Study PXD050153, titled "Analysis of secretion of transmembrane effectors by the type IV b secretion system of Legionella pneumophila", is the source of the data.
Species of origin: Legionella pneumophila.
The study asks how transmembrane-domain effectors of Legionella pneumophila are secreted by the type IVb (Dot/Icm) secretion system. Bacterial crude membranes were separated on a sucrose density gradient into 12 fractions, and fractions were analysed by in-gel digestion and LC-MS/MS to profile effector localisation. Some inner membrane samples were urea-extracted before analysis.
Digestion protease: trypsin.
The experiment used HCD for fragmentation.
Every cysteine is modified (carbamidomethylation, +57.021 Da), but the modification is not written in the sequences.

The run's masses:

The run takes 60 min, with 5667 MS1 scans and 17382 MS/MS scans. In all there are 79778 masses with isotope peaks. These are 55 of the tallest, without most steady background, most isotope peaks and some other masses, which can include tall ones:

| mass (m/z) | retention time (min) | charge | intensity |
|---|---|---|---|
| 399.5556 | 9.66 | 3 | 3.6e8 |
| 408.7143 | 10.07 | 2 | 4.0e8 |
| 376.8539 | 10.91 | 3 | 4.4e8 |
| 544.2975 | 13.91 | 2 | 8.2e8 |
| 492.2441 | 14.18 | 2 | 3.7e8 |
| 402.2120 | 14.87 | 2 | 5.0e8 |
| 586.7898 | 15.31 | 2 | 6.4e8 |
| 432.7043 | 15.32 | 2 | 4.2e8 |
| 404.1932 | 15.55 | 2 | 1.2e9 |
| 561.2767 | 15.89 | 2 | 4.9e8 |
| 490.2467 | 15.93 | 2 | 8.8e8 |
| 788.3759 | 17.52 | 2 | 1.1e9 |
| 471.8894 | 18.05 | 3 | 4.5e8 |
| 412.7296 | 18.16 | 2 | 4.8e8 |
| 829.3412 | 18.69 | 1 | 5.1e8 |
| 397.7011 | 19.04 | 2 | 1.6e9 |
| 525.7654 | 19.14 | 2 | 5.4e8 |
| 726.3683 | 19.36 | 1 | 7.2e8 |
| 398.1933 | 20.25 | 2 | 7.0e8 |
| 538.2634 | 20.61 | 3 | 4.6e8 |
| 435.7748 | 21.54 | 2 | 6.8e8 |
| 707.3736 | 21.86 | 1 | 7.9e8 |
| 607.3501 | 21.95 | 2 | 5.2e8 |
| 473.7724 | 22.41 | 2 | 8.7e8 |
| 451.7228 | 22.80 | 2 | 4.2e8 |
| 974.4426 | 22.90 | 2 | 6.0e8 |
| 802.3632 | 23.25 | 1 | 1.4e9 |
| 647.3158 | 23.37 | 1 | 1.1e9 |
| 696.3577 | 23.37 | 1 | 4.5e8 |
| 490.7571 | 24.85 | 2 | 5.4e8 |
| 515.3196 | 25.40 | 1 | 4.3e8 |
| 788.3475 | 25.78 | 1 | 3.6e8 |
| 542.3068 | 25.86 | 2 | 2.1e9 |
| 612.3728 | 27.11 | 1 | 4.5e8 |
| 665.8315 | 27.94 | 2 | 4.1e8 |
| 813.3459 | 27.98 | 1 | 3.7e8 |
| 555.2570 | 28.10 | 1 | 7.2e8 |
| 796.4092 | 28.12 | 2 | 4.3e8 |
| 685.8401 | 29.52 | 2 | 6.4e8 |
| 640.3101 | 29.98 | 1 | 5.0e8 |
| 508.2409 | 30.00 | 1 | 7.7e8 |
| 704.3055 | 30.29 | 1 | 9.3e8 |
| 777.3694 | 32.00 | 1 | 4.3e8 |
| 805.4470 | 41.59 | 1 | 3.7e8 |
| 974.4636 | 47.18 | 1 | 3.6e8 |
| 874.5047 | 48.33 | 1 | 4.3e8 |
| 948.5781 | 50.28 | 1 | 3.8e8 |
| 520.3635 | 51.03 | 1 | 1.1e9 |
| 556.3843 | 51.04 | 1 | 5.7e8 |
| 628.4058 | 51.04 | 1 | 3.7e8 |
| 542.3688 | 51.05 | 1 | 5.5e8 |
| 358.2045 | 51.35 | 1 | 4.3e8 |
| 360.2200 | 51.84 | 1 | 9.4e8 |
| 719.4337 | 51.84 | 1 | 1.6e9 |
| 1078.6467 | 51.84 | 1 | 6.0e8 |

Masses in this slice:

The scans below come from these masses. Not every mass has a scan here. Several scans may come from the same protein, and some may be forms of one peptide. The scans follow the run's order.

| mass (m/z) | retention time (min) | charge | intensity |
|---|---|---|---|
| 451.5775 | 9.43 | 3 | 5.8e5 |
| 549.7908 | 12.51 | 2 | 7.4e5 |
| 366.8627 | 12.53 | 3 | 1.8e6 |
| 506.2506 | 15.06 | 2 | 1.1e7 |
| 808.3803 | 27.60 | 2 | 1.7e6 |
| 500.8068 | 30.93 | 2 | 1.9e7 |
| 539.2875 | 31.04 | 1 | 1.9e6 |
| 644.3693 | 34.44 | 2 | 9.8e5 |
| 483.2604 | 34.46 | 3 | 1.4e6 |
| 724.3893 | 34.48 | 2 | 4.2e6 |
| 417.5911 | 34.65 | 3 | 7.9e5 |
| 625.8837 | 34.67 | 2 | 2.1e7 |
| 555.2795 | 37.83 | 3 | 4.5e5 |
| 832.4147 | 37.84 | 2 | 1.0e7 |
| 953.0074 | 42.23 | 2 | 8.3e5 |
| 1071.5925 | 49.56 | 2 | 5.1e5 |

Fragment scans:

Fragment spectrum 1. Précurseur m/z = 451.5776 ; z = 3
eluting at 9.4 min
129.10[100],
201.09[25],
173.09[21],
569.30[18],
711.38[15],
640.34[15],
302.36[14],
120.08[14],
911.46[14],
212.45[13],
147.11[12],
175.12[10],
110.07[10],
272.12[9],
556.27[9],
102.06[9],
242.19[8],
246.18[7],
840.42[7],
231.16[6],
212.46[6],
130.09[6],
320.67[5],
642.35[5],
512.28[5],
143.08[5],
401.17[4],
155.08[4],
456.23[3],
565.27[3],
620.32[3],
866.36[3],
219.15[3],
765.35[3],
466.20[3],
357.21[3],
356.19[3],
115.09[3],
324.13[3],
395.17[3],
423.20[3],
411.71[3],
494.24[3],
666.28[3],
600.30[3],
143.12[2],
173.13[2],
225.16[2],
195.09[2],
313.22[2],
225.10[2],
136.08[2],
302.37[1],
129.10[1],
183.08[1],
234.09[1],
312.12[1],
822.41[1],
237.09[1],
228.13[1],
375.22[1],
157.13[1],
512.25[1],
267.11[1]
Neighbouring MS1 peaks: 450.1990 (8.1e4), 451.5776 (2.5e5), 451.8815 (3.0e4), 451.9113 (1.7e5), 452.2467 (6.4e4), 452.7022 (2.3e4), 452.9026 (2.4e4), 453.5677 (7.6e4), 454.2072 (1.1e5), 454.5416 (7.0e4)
Ion assignments: 147.11 [y1 +K], 246.18 [y2 +V], 375.22 [y3 +E], 512.28 [y4 +H], 569.30 [y5 +G], 640.34 [y6 +A], 320.67 [y6++], 711.38 [y7 +A], 356.19 [y7++], 840.42 [y8 +E], 911.46 [y9 +A], 456.23 [y9++], 556.27 [y11++ +AE], 620.32 [y12++ +K], 242.19 [b2 +LK], 313.22 [b3 +A], 642.35 [b6 +EAE], 129.10 [y1-H2O], 130.09 [y1-NH3], 357.21 [y3-H2O], 822.41 [y8-H2O], 411.71 [y8-H2O++], 225.16 [b2-NH3], 272.12 [internal AEA], 324.13 [internal GHE], 395.17 [internal AGHE], 401.17 [internal AEAE], 423.20 [internal GHEV], 102.06 [immonium E], 110.07 [immonium H]
Proposed peptides:
#1 LKAEAEAAGHEVK, 99%
Protein: Probable alpha-L-glutamate ligase (rimK, Q5ZYF8)

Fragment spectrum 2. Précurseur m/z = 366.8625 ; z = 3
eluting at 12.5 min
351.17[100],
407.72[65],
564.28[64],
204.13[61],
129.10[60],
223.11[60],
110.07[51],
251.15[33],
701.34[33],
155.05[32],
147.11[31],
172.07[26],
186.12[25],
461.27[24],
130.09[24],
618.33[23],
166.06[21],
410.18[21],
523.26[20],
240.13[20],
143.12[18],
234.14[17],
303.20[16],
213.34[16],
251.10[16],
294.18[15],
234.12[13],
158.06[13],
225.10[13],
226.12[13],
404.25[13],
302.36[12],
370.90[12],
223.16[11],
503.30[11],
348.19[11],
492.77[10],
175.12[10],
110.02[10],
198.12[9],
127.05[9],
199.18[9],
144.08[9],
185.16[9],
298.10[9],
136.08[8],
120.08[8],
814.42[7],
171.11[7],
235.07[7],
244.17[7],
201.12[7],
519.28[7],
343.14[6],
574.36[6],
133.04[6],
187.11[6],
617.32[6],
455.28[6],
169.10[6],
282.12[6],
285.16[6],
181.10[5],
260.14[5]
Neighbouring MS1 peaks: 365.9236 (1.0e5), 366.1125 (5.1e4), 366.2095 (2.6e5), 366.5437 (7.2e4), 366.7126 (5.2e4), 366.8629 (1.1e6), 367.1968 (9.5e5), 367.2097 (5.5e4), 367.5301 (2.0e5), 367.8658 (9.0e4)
Ion assignments: 147.11 [y1 +K], 204.13 [y2 +G], 303.20 [y3 +V], 404.25 [y4 +T], 564.28 [y5 +C], 701.34 [y6 +H], 351.17 [y6++], 814.42 [y7 +I], 407.72 [y7++], 492.77 [y9++ +GI], 172.07 [b2 +NG], 285.16 [b3 +I], 129.10 [y1-H2O], 130.09 [y1-NH3], 186.12 [y2-H2O], 187.11 [y2-NH3], 155.05 [b2-NH3], 144.08 [a2], 143.12 [internal GI-CO], 171.11 [internal GI], 201.12 [internal TV], 223.16 [internal IH-CO], 251.15 [internal IH], 298.10 [internal HC], 110.07 [immonium H], 133.04 [immonium C(cam)]
Proposed peptides:
#1 NGIIHCTVGK, 99%
Protein: Large ribosomal subunit protein uL1 (rplA, Q5ZYQ3)

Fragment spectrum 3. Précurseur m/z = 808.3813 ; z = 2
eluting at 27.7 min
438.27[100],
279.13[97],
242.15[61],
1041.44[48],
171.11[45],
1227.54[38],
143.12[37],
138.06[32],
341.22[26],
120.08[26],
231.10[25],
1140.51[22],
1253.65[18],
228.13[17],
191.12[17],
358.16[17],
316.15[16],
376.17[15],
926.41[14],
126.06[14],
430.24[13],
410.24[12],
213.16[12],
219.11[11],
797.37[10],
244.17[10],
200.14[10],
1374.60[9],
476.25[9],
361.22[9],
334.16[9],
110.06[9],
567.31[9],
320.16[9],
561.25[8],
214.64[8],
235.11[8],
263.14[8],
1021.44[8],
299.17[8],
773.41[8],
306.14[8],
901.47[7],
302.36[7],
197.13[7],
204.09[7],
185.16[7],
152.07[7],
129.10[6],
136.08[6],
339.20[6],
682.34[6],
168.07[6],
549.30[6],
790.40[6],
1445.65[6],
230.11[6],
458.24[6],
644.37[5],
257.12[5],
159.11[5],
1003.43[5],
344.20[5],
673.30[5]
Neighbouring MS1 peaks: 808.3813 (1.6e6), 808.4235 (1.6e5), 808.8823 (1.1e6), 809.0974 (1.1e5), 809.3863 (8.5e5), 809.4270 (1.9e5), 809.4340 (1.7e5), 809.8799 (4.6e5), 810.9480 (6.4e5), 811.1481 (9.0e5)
Ion assignments: 244.17 [y2 +PK], 341.22 [y3 +P], 438.27 [y4 +P], 567.31 [y5 +E], 682.34 [y6 +D], 797.37 [y7 +D], 926.41 [y8 +E], 1041.44 [y9 +D], 1140.51 [y10 +V], 1227.54 [y11 +S], 1374.60 [y12 +F], 1445.65 [y13 +A], 171.11 [b2 +GI], 242.15 [b3 +A], 476.25 [b5 +FS], 129.10 [y1-H2O], 549.30 [y5-H2O], 458.24 [b5-H2O], 143.12 [a2], 191.12 [internal AF-CO], 219.11 [internal AF], 235.11 [internal FS], 306.14 [internal AFS], 120.08 [immonium F]
Proposed peptides:
#1 GIAFSVDEDDEPPPK, 99%
Protein: ClpXP protease specificity-enhancing factor (sspB, A0A130R4S4)

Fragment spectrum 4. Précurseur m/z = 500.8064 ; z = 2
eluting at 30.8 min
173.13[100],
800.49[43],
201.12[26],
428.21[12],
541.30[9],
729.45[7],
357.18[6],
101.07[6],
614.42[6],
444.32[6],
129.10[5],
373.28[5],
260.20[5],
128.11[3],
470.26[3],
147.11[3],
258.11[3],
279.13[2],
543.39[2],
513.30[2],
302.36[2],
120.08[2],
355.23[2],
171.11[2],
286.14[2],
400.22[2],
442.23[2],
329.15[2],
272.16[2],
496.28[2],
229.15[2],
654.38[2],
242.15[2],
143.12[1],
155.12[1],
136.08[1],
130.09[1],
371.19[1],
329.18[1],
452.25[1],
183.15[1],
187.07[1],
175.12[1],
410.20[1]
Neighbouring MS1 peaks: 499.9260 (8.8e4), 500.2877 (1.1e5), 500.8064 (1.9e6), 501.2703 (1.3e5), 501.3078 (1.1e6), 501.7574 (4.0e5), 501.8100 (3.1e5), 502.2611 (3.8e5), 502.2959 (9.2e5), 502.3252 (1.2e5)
Ion assignments: 147.11 [y1 +K], 260.20 [y2 +L], 373.28 [y3 +I], 444.32 [y4 +A], 543.39 [y5 +V], 614.42 [y6 +A], 729.45 [y7 +D], 800.49 [y8 +A], 201.12 [b2 +TV], 272.16 [b3 +A], 129.10 [y1-H2O], 130.09 [y1-NH3], 173.13 [a2], 143.12 [internal VA-CO], 171.11 [internal VA], 187.07 [internal AD], 242.15 [internal AVA], 258.11 [internal ADA], 286.14 [internal VAD], 355.23 [internal AVAI], 357.18 [internal VADA]
Proposed peptides:
#1 TVADAVAILK, 99%
Protein: Large ribosomal subunit protein uL1 (rplA, Q5ZYQ3)

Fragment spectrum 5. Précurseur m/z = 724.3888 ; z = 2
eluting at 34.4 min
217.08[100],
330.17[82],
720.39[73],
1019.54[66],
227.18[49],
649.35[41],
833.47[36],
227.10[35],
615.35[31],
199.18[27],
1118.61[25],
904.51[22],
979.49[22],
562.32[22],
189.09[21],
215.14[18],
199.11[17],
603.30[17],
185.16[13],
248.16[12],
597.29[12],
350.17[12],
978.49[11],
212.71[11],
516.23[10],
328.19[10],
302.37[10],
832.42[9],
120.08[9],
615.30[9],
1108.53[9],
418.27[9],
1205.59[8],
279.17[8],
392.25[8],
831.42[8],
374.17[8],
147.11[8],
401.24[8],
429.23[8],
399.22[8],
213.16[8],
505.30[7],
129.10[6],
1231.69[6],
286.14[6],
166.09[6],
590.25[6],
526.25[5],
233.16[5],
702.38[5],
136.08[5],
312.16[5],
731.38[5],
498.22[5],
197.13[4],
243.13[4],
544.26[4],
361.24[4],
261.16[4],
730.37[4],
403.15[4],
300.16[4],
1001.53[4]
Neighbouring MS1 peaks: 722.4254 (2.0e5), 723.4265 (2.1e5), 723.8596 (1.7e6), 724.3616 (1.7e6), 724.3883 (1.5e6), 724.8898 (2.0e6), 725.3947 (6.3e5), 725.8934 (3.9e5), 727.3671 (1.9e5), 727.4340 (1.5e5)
Ion assignments: 147.11 [y1 +K], 248.16 [y2 +T], 361.24 [y3 +L], 418.27 [y4 +G], 505.30 [y5 +S], 562.32 [y6 +G], 649.35 [y7 +S], 720.39 [y8 +A], 833.47 [y9 +I], 904.51 [y10 +A], 1019.54 [y11 +D], 1118.61 [y12 +V], 1231.69 [y13 +L], 217.08 [b2 +SE], 330.17 [b3 +L], 429.23 [b4 +V], 544.26 [b5 +D], 615.30 [b6 +A], 129.10 [y1-H2O], 401.24 [y4-NH3], 702.38 [y8-H2O], 1001.53 [y11-H2O], 312.16 [b3-H2O], 526.25 [b5-H2O], 597.29 [b6-H2O], 189.09 [a2], 185.16 [internal LV-CO], 197.13 [internal LT-H2O], 213.16 [internal LV], 215.14 [internal LT], 243.13 [internal EL], 286.14 [internal VDA], 300.16 [internal DAI], 328.19 [internal LVD], 399.22 [internal LVDA]
Proposed peptides:
#1 SELVDAIASGSGLTK, 99%
Protein: HU family DNA-binding protein (C3928_09350, A0A131NB36)

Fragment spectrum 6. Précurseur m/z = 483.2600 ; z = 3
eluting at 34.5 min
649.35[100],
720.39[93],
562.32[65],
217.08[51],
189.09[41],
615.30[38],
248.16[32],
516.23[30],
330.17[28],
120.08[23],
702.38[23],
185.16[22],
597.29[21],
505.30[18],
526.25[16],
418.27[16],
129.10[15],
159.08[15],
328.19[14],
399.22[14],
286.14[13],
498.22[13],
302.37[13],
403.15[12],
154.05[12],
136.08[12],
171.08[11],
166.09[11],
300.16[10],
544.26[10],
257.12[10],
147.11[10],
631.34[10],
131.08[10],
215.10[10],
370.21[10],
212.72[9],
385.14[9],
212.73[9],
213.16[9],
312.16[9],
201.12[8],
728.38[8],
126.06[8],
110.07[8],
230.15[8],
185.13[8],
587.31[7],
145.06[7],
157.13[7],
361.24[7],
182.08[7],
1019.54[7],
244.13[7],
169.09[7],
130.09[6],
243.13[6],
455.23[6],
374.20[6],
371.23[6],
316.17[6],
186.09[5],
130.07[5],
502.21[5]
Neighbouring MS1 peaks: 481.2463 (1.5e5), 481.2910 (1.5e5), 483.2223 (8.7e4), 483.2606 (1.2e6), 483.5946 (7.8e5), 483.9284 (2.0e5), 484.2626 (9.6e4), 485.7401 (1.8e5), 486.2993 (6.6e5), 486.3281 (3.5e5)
The same neutral mass as scan 5, in a different charge state and at about the same time. Recurring here: that scan's y2, y3, y4, y5, y6, y7, y8 and y11.
Ion assignments: 147.11 [y1 +K], 248.16 [y2 +T], 361.24 [y3 +L], 418.27 [y4 +G], 505.30 [y5 +S], 562.32 [y6 +G], 649.35 [y7 +S], 720.39 [y8 +A], 1019.54 [y11 +DAI], 217.08 [b2 +SE], 330.17 [b3 +L], 544.26 [b5 +VD], 615.30 [b6 +A], 728.38 [b7 +I], 129.10 [y1-H2O], 130.09 [y1-NH3], 230.15 [y2-H2O], 201.12 [y4-NH3++], 631.34 [y7-H2O], 316.17 [y7-H2O++], 702.38 [y8-H2O], 312.16 [b3-H2O], 526.25 [b5-H2O], 597.29 [b6-H2O], 189.09 [a2], 587.31 [a6], 131.08 [internal AS-CO], 145.06 [internal SG], 157.13 [internal AI-CO], 159.08 [internal AS], 185.13 [internal AI], 185.16 [internal LV-CO], 213.16 [internal LV], 215.10 [internal VD], 243.13 [internal EL], 286.14 [internal VDA], 300.16 [internal DAI], 328.19 [internal LVD], 399.22 [internal LVDA]
Proposed peptides:
#1 SELVDAIASGSGLTK, 99%
Protein: HU family DNA-binding protein (C3928_09350, A0A131NB36)

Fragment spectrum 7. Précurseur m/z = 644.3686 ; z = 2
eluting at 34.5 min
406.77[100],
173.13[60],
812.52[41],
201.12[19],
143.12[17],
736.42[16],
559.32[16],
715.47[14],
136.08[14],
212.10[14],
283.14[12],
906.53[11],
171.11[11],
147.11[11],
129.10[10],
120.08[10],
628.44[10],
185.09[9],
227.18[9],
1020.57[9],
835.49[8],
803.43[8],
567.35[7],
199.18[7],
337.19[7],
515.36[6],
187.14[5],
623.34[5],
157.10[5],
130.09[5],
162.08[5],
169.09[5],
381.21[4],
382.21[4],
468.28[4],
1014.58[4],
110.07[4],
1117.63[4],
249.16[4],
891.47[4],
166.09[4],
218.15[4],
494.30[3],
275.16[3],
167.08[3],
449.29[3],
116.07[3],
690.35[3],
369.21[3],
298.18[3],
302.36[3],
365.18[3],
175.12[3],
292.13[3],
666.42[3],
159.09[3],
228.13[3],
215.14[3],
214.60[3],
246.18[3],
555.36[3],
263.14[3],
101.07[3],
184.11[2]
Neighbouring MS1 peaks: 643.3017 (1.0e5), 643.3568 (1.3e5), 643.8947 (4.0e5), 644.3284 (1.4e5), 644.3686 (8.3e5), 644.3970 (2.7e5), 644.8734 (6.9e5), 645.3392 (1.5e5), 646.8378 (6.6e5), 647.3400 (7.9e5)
Ion assignments: 147.11 [y1 +K], 218.15 [y2 +A], 381.21 [y3 +Y], 494.30 [y4 +I], 623.34 [y5 +E], 736.42 [y6 +L], 835.49 [y7 +V], 906.53 [y8 +A], 1020.57 [y9 +N], 1117.63 [y10 +P], 559.32 [y10++], 171.11 [b2 +VA], 382.21 [b4 +PN], 129.10 [y1-H2O], 130.09 [y1-NH3], 201.12 [y2-NH3], 365.18 [b4-NH3], 143.12 [a2], 283.14 [internal APN], 136.08 [immonium Y]
Proposed peptides:
#1 VAPNAVLEIYAK, 99%
Protein: ClpXP protease specificity-enhancing factor (sspB, A0A130R4S4)

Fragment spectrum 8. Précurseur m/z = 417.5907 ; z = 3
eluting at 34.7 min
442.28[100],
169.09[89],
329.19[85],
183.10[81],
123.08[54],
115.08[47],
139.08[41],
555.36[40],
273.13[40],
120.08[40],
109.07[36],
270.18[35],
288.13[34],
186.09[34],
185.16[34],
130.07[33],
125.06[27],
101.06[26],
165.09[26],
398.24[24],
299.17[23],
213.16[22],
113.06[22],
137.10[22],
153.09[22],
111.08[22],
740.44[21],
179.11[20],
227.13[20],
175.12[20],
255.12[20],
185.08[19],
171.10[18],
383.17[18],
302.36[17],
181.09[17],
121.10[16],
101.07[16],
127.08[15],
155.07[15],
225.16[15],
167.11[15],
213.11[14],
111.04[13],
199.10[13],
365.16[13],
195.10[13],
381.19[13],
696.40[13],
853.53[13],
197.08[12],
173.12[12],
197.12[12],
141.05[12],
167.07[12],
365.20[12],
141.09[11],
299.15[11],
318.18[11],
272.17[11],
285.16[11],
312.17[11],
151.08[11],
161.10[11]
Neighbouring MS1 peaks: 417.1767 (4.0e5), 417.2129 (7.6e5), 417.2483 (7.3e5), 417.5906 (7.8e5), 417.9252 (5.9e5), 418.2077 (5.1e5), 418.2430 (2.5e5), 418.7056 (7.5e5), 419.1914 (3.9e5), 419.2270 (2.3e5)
Ion assignments: 175.12 [y1 +R], 272.17 [y2 +P], 329.19 [y3 +G], 442.28 [y4 +L], 555.36 [y5 +I], 740.44 [y7 +GQ], 853.53 [y8 +L], 213.16 [b2 +IV], 270.18 [b3 +G], 398.24 [b4 +Q], 696.40 [b7 +LGQ], 312.17 [y3-NH3], 185.16 [a2], 285.16 [internal VGQ], 299.17 [internal GQL], 101.07 [immonium Q]
Proposed peptides:
#1 IVGQLGQILGPR, 99%
Protein: Large ribosomal subunit protein uL1 (rplA, Q5ZYQ3)

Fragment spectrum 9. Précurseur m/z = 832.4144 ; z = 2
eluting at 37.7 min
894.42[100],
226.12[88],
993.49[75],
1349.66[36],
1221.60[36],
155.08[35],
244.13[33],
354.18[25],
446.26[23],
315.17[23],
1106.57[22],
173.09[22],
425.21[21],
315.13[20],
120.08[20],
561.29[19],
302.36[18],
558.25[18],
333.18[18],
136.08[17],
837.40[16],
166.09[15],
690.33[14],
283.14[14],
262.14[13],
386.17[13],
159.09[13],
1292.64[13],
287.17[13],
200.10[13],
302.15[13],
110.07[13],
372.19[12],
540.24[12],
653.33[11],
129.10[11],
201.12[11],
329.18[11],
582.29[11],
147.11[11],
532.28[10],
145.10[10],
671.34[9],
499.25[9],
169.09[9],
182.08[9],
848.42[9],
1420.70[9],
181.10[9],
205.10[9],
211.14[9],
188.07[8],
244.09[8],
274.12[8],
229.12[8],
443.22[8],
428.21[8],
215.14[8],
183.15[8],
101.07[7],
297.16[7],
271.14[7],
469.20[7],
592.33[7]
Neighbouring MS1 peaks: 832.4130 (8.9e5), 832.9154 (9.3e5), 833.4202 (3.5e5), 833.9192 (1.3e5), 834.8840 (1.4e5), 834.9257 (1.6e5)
Ion assignments: 147.11 [y1 +K], 262.14 [y2 +D], 333.18 [y3 +A], 446.26 [y4 +L], 561.29 [y5 +D], 690.33 [y6 +E], 837.40 [y7 +F], 894.42 [y8 +G], 993.49 [y9 +V], 1106.57 [y10 +I], 1221.60 [y11 +D], 1292.64 [y12 +A], 1349.66 [y13 +G], 1420.70 [y14 +A], 173.09 [b2 +AT], 244.13 [b3 +A], 315.17 [b4 +A], 372.19 [b5 +G], 443.22 [b6 +A], 558.25 [b7 +D], 671.34 [b8 +I], 129.10 [y1-H2O], 155.08 [b2-H2O], 226.12 [b3-H2O], 297.16 [b4-H2O], 354.18 [b5-H2O], 425.21 [b6-H2O], 540.24 [b7-H2O], 653.33 [b8-H2O], 145.10 [a2], 287.17 [a4], 200.10 [internal AAG], 201.12 [internal DI-CO], 205.10 [internal GF], 229.12 [internal DI], 244.09 [internal GAD], 271.14 [internal AAGA], 315.13 [internal AGAD], 120.08 [immonium F]
Proposed peptides:
#1 ATAAGADIVGFEDLADK, 99%
Protein: Large ribosomal subunit protein uL1 (rplA, Q5ZYQ3)

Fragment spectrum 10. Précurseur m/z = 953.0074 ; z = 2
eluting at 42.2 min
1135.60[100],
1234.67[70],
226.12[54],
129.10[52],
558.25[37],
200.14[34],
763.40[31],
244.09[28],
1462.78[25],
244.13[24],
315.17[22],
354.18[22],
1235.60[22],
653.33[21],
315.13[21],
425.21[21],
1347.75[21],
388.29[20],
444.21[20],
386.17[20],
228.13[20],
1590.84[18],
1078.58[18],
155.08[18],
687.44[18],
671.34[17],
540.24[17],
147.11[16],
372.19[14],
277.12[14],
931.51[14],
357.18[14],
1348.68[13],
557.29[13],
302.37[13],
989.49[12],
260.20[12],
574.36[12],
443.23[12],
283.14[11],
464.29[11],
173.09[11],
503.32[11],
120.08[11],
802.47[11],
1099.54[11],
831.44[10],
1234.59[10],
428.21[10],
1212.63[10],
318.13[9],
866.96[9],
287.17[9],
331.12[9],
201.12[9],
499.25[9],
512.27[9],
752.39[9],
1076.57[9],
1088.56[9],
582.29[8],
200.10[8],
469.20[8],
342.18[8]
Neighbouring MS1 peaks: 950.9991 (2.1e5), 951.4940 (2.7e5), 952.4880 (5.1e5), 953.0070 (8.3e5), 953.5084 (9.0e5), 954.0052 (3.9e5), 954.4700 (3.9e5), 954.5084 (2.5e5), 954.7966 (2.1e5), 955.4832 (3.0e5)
Relative to scan 9, the neutral mass is about 241.19 Da heavier. Recurring here: scan 9's b2, b3, b4, b5, b6, b7, b8 and y1. Shifted by that mass: scan 9's y2 to 503.32 (y4 here), y3 to 574.36 (y5 here), y4 to 687.44 (y6 here), y5 to 802.47 (y7 here), y6 to 931.51 (y8 here).
Ion assignments: 147.11 [y1 +K], 260.20 [y2 +I], 388.29 [y3 +K], 503.32 [y4 +D], 574.36 [y5 +A], 687.44 [y6 +L], 802.47 [y7 +D], 931.51 [y8 +E], 1078.58 [y9 +F], 1135.60 [y10 +G], 1234.67 [y11 +V], 1347.75 [y12 +I], 1462.78 [y13 +D], 1590.84 [y15 +GA], 831.44 [y16++ +A], 866.96 [y17++ +A], 173.09 [b2 +AT], 244.13 [b3 +A], 315.17 [b4 +A], 372.19 [b5 +G], 443.23 [b6 +A], 558.25 [b7 +D], 671.34 [b8 +I], 129.10 [y1-H2O], 155.08 [b2-H2O], 226.12 [b3-H2O], 354.18 [b5-H2O], 425.21 [b6-H2O], 540.24 [b7-H2O], 653.33 [b8-H2O], 752.39 [b9-H2O], 287.17 [a4], 200.10 [internal AAG], 244.09 [internal GAD], 277.12 [internal FE], 315.13 [internal AGAD], 357.18 [internal GADI], 120.08 [immonium F]
Proposed peptides:
#1 ATAAGADIVGFEDLADKIK, 99%
Protein: Large ribosomal subunit protein uL1 (rplA, Q5ZYQ3)

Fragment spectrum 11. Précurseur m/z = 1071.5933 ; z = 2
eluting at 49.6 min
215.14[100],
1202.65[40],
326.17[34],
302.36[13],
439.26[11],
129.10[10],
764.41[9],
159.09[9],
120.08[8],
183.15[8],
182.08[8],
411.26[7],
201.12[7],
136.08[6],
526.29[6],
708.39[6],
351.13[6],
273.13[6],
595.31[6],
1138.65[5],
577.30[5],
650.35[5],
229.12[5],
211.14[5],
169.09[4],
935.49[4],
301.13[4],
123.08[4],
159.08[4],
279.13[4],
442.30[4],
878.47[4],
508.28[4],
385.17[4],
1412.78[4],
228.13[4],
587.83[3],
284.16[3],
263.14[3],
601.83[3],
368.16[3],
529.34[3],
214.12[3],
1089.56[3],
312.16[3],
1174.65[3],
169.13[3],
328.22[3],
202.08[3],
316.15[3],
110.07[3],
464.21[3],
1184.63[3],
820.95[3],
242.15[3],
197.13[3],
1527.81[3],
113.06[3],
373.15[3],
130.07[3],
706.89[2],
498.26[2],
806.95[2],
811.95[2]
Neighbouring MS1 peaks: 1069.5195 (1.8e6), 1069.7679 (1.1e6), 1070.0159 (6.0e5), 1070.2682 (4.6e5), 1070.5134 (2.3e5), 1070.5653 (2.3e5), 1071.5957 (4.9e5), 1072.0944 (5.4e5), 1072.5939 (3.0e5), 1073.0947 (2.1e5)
Ion assignments: 215.14 [y2 +PV], 328.22 [y3 +I], 442.30 [b4], 529.34 [b5 +S], 878.47 [b8 +TTM(ox)], 935.49 [b9 +G], 1089.56 [b11 +PG], 1202.65 [b12 +L], 601.83 [b12++], 650.35 [b13++ +P], 1412.78 [b14 +I], 706.89 [b14++], 1527.81 [b15 +D], 764.41 [b15++], 820.95 [b16++ +I], 197.13 [y2-H2O], 1138.65 [b12-CH4SO], 1184.63 [b12-H2O], 811.95 [b16-H2O++], 1174.65 [a12], 183.15 [internal LP-CO], 201.12 [internal IS], 211.14 [internal LP], 229.12 [internal ID], 316.15 [internal DIS], 326.17 [internal PID], 439.26 [internal LPID], 526.29 [internal PIDIS]
Proposed peptides:
#1 KISLSTTM(ox)GPGLPIDISSIPV, 99%
Protein: Large ribosomal subunit protein uL1 (rplA, Q5ZYQ3)

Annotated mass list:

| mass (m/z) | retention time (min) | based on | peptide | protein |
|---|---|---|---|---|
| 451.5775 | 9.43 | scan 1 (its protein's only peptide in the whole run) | LKAEAEAAGHEVK | rimK (rests on one peptide) |
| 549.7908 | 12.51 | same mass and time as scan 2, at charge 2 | NGIIHCTVGK | rplA |
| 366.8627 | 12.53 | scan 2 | NGIIHCTVGK | rplA |
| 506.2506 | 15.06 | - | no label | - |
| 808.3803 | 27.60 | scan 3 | GIAFSVDEDDEPPPK | sspB |
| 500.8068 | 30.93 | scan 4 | TVADAVAILK | rplA |
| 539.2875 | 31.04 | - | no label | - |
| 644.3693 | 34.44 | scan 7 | VAPNAVLEIYAK | sspB |
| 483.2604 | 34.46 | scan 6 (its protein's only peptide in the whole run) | SELVDAIASGSGLTK | HU family DNA-binding protein (A0A131NB36) (rests on one peptide) |
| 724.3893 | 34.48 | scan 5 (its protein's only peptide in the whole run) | SELVDAIASGSGLTK | HU family DNA-binding protein (A0A131NB36) (rests on one peptide) |
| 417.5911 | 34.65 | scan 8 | IVGQLGQILGPR | rplA |
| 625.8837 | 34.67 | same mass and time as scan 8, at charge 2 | IVGQLGQILGPR | rplA |
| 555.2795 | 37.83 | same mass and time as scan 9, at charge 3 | ATAAGADIVGFEDLADK | rplA |
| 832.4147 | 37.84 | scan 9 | ATAAGADIVGFEDLADK | rplA |
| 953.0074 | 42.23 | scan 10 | ATAAGADIVGFEDLADKIK | rplA |
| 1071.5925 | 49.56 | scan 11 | KISLSTTM(ox)GPGLPIDISSIPV | rplA |

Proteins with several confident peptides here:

- Scans 2, 4, 8, 9, 10 and 11: 6 peptides of Large ribosomal subunit protein uL1 (rplA, Q5ZYQ3). These scans cover residues 22-31, 87-105, 123-134, 168-177 and 211-231 of its 231 residues.
- Scans 3 and 7: 2 peptides of ClpXP protease specificity-enhancing factor (sspB, A0A130R4S4). These scans cover residues 82-93 and 98-112 of its 131 residues.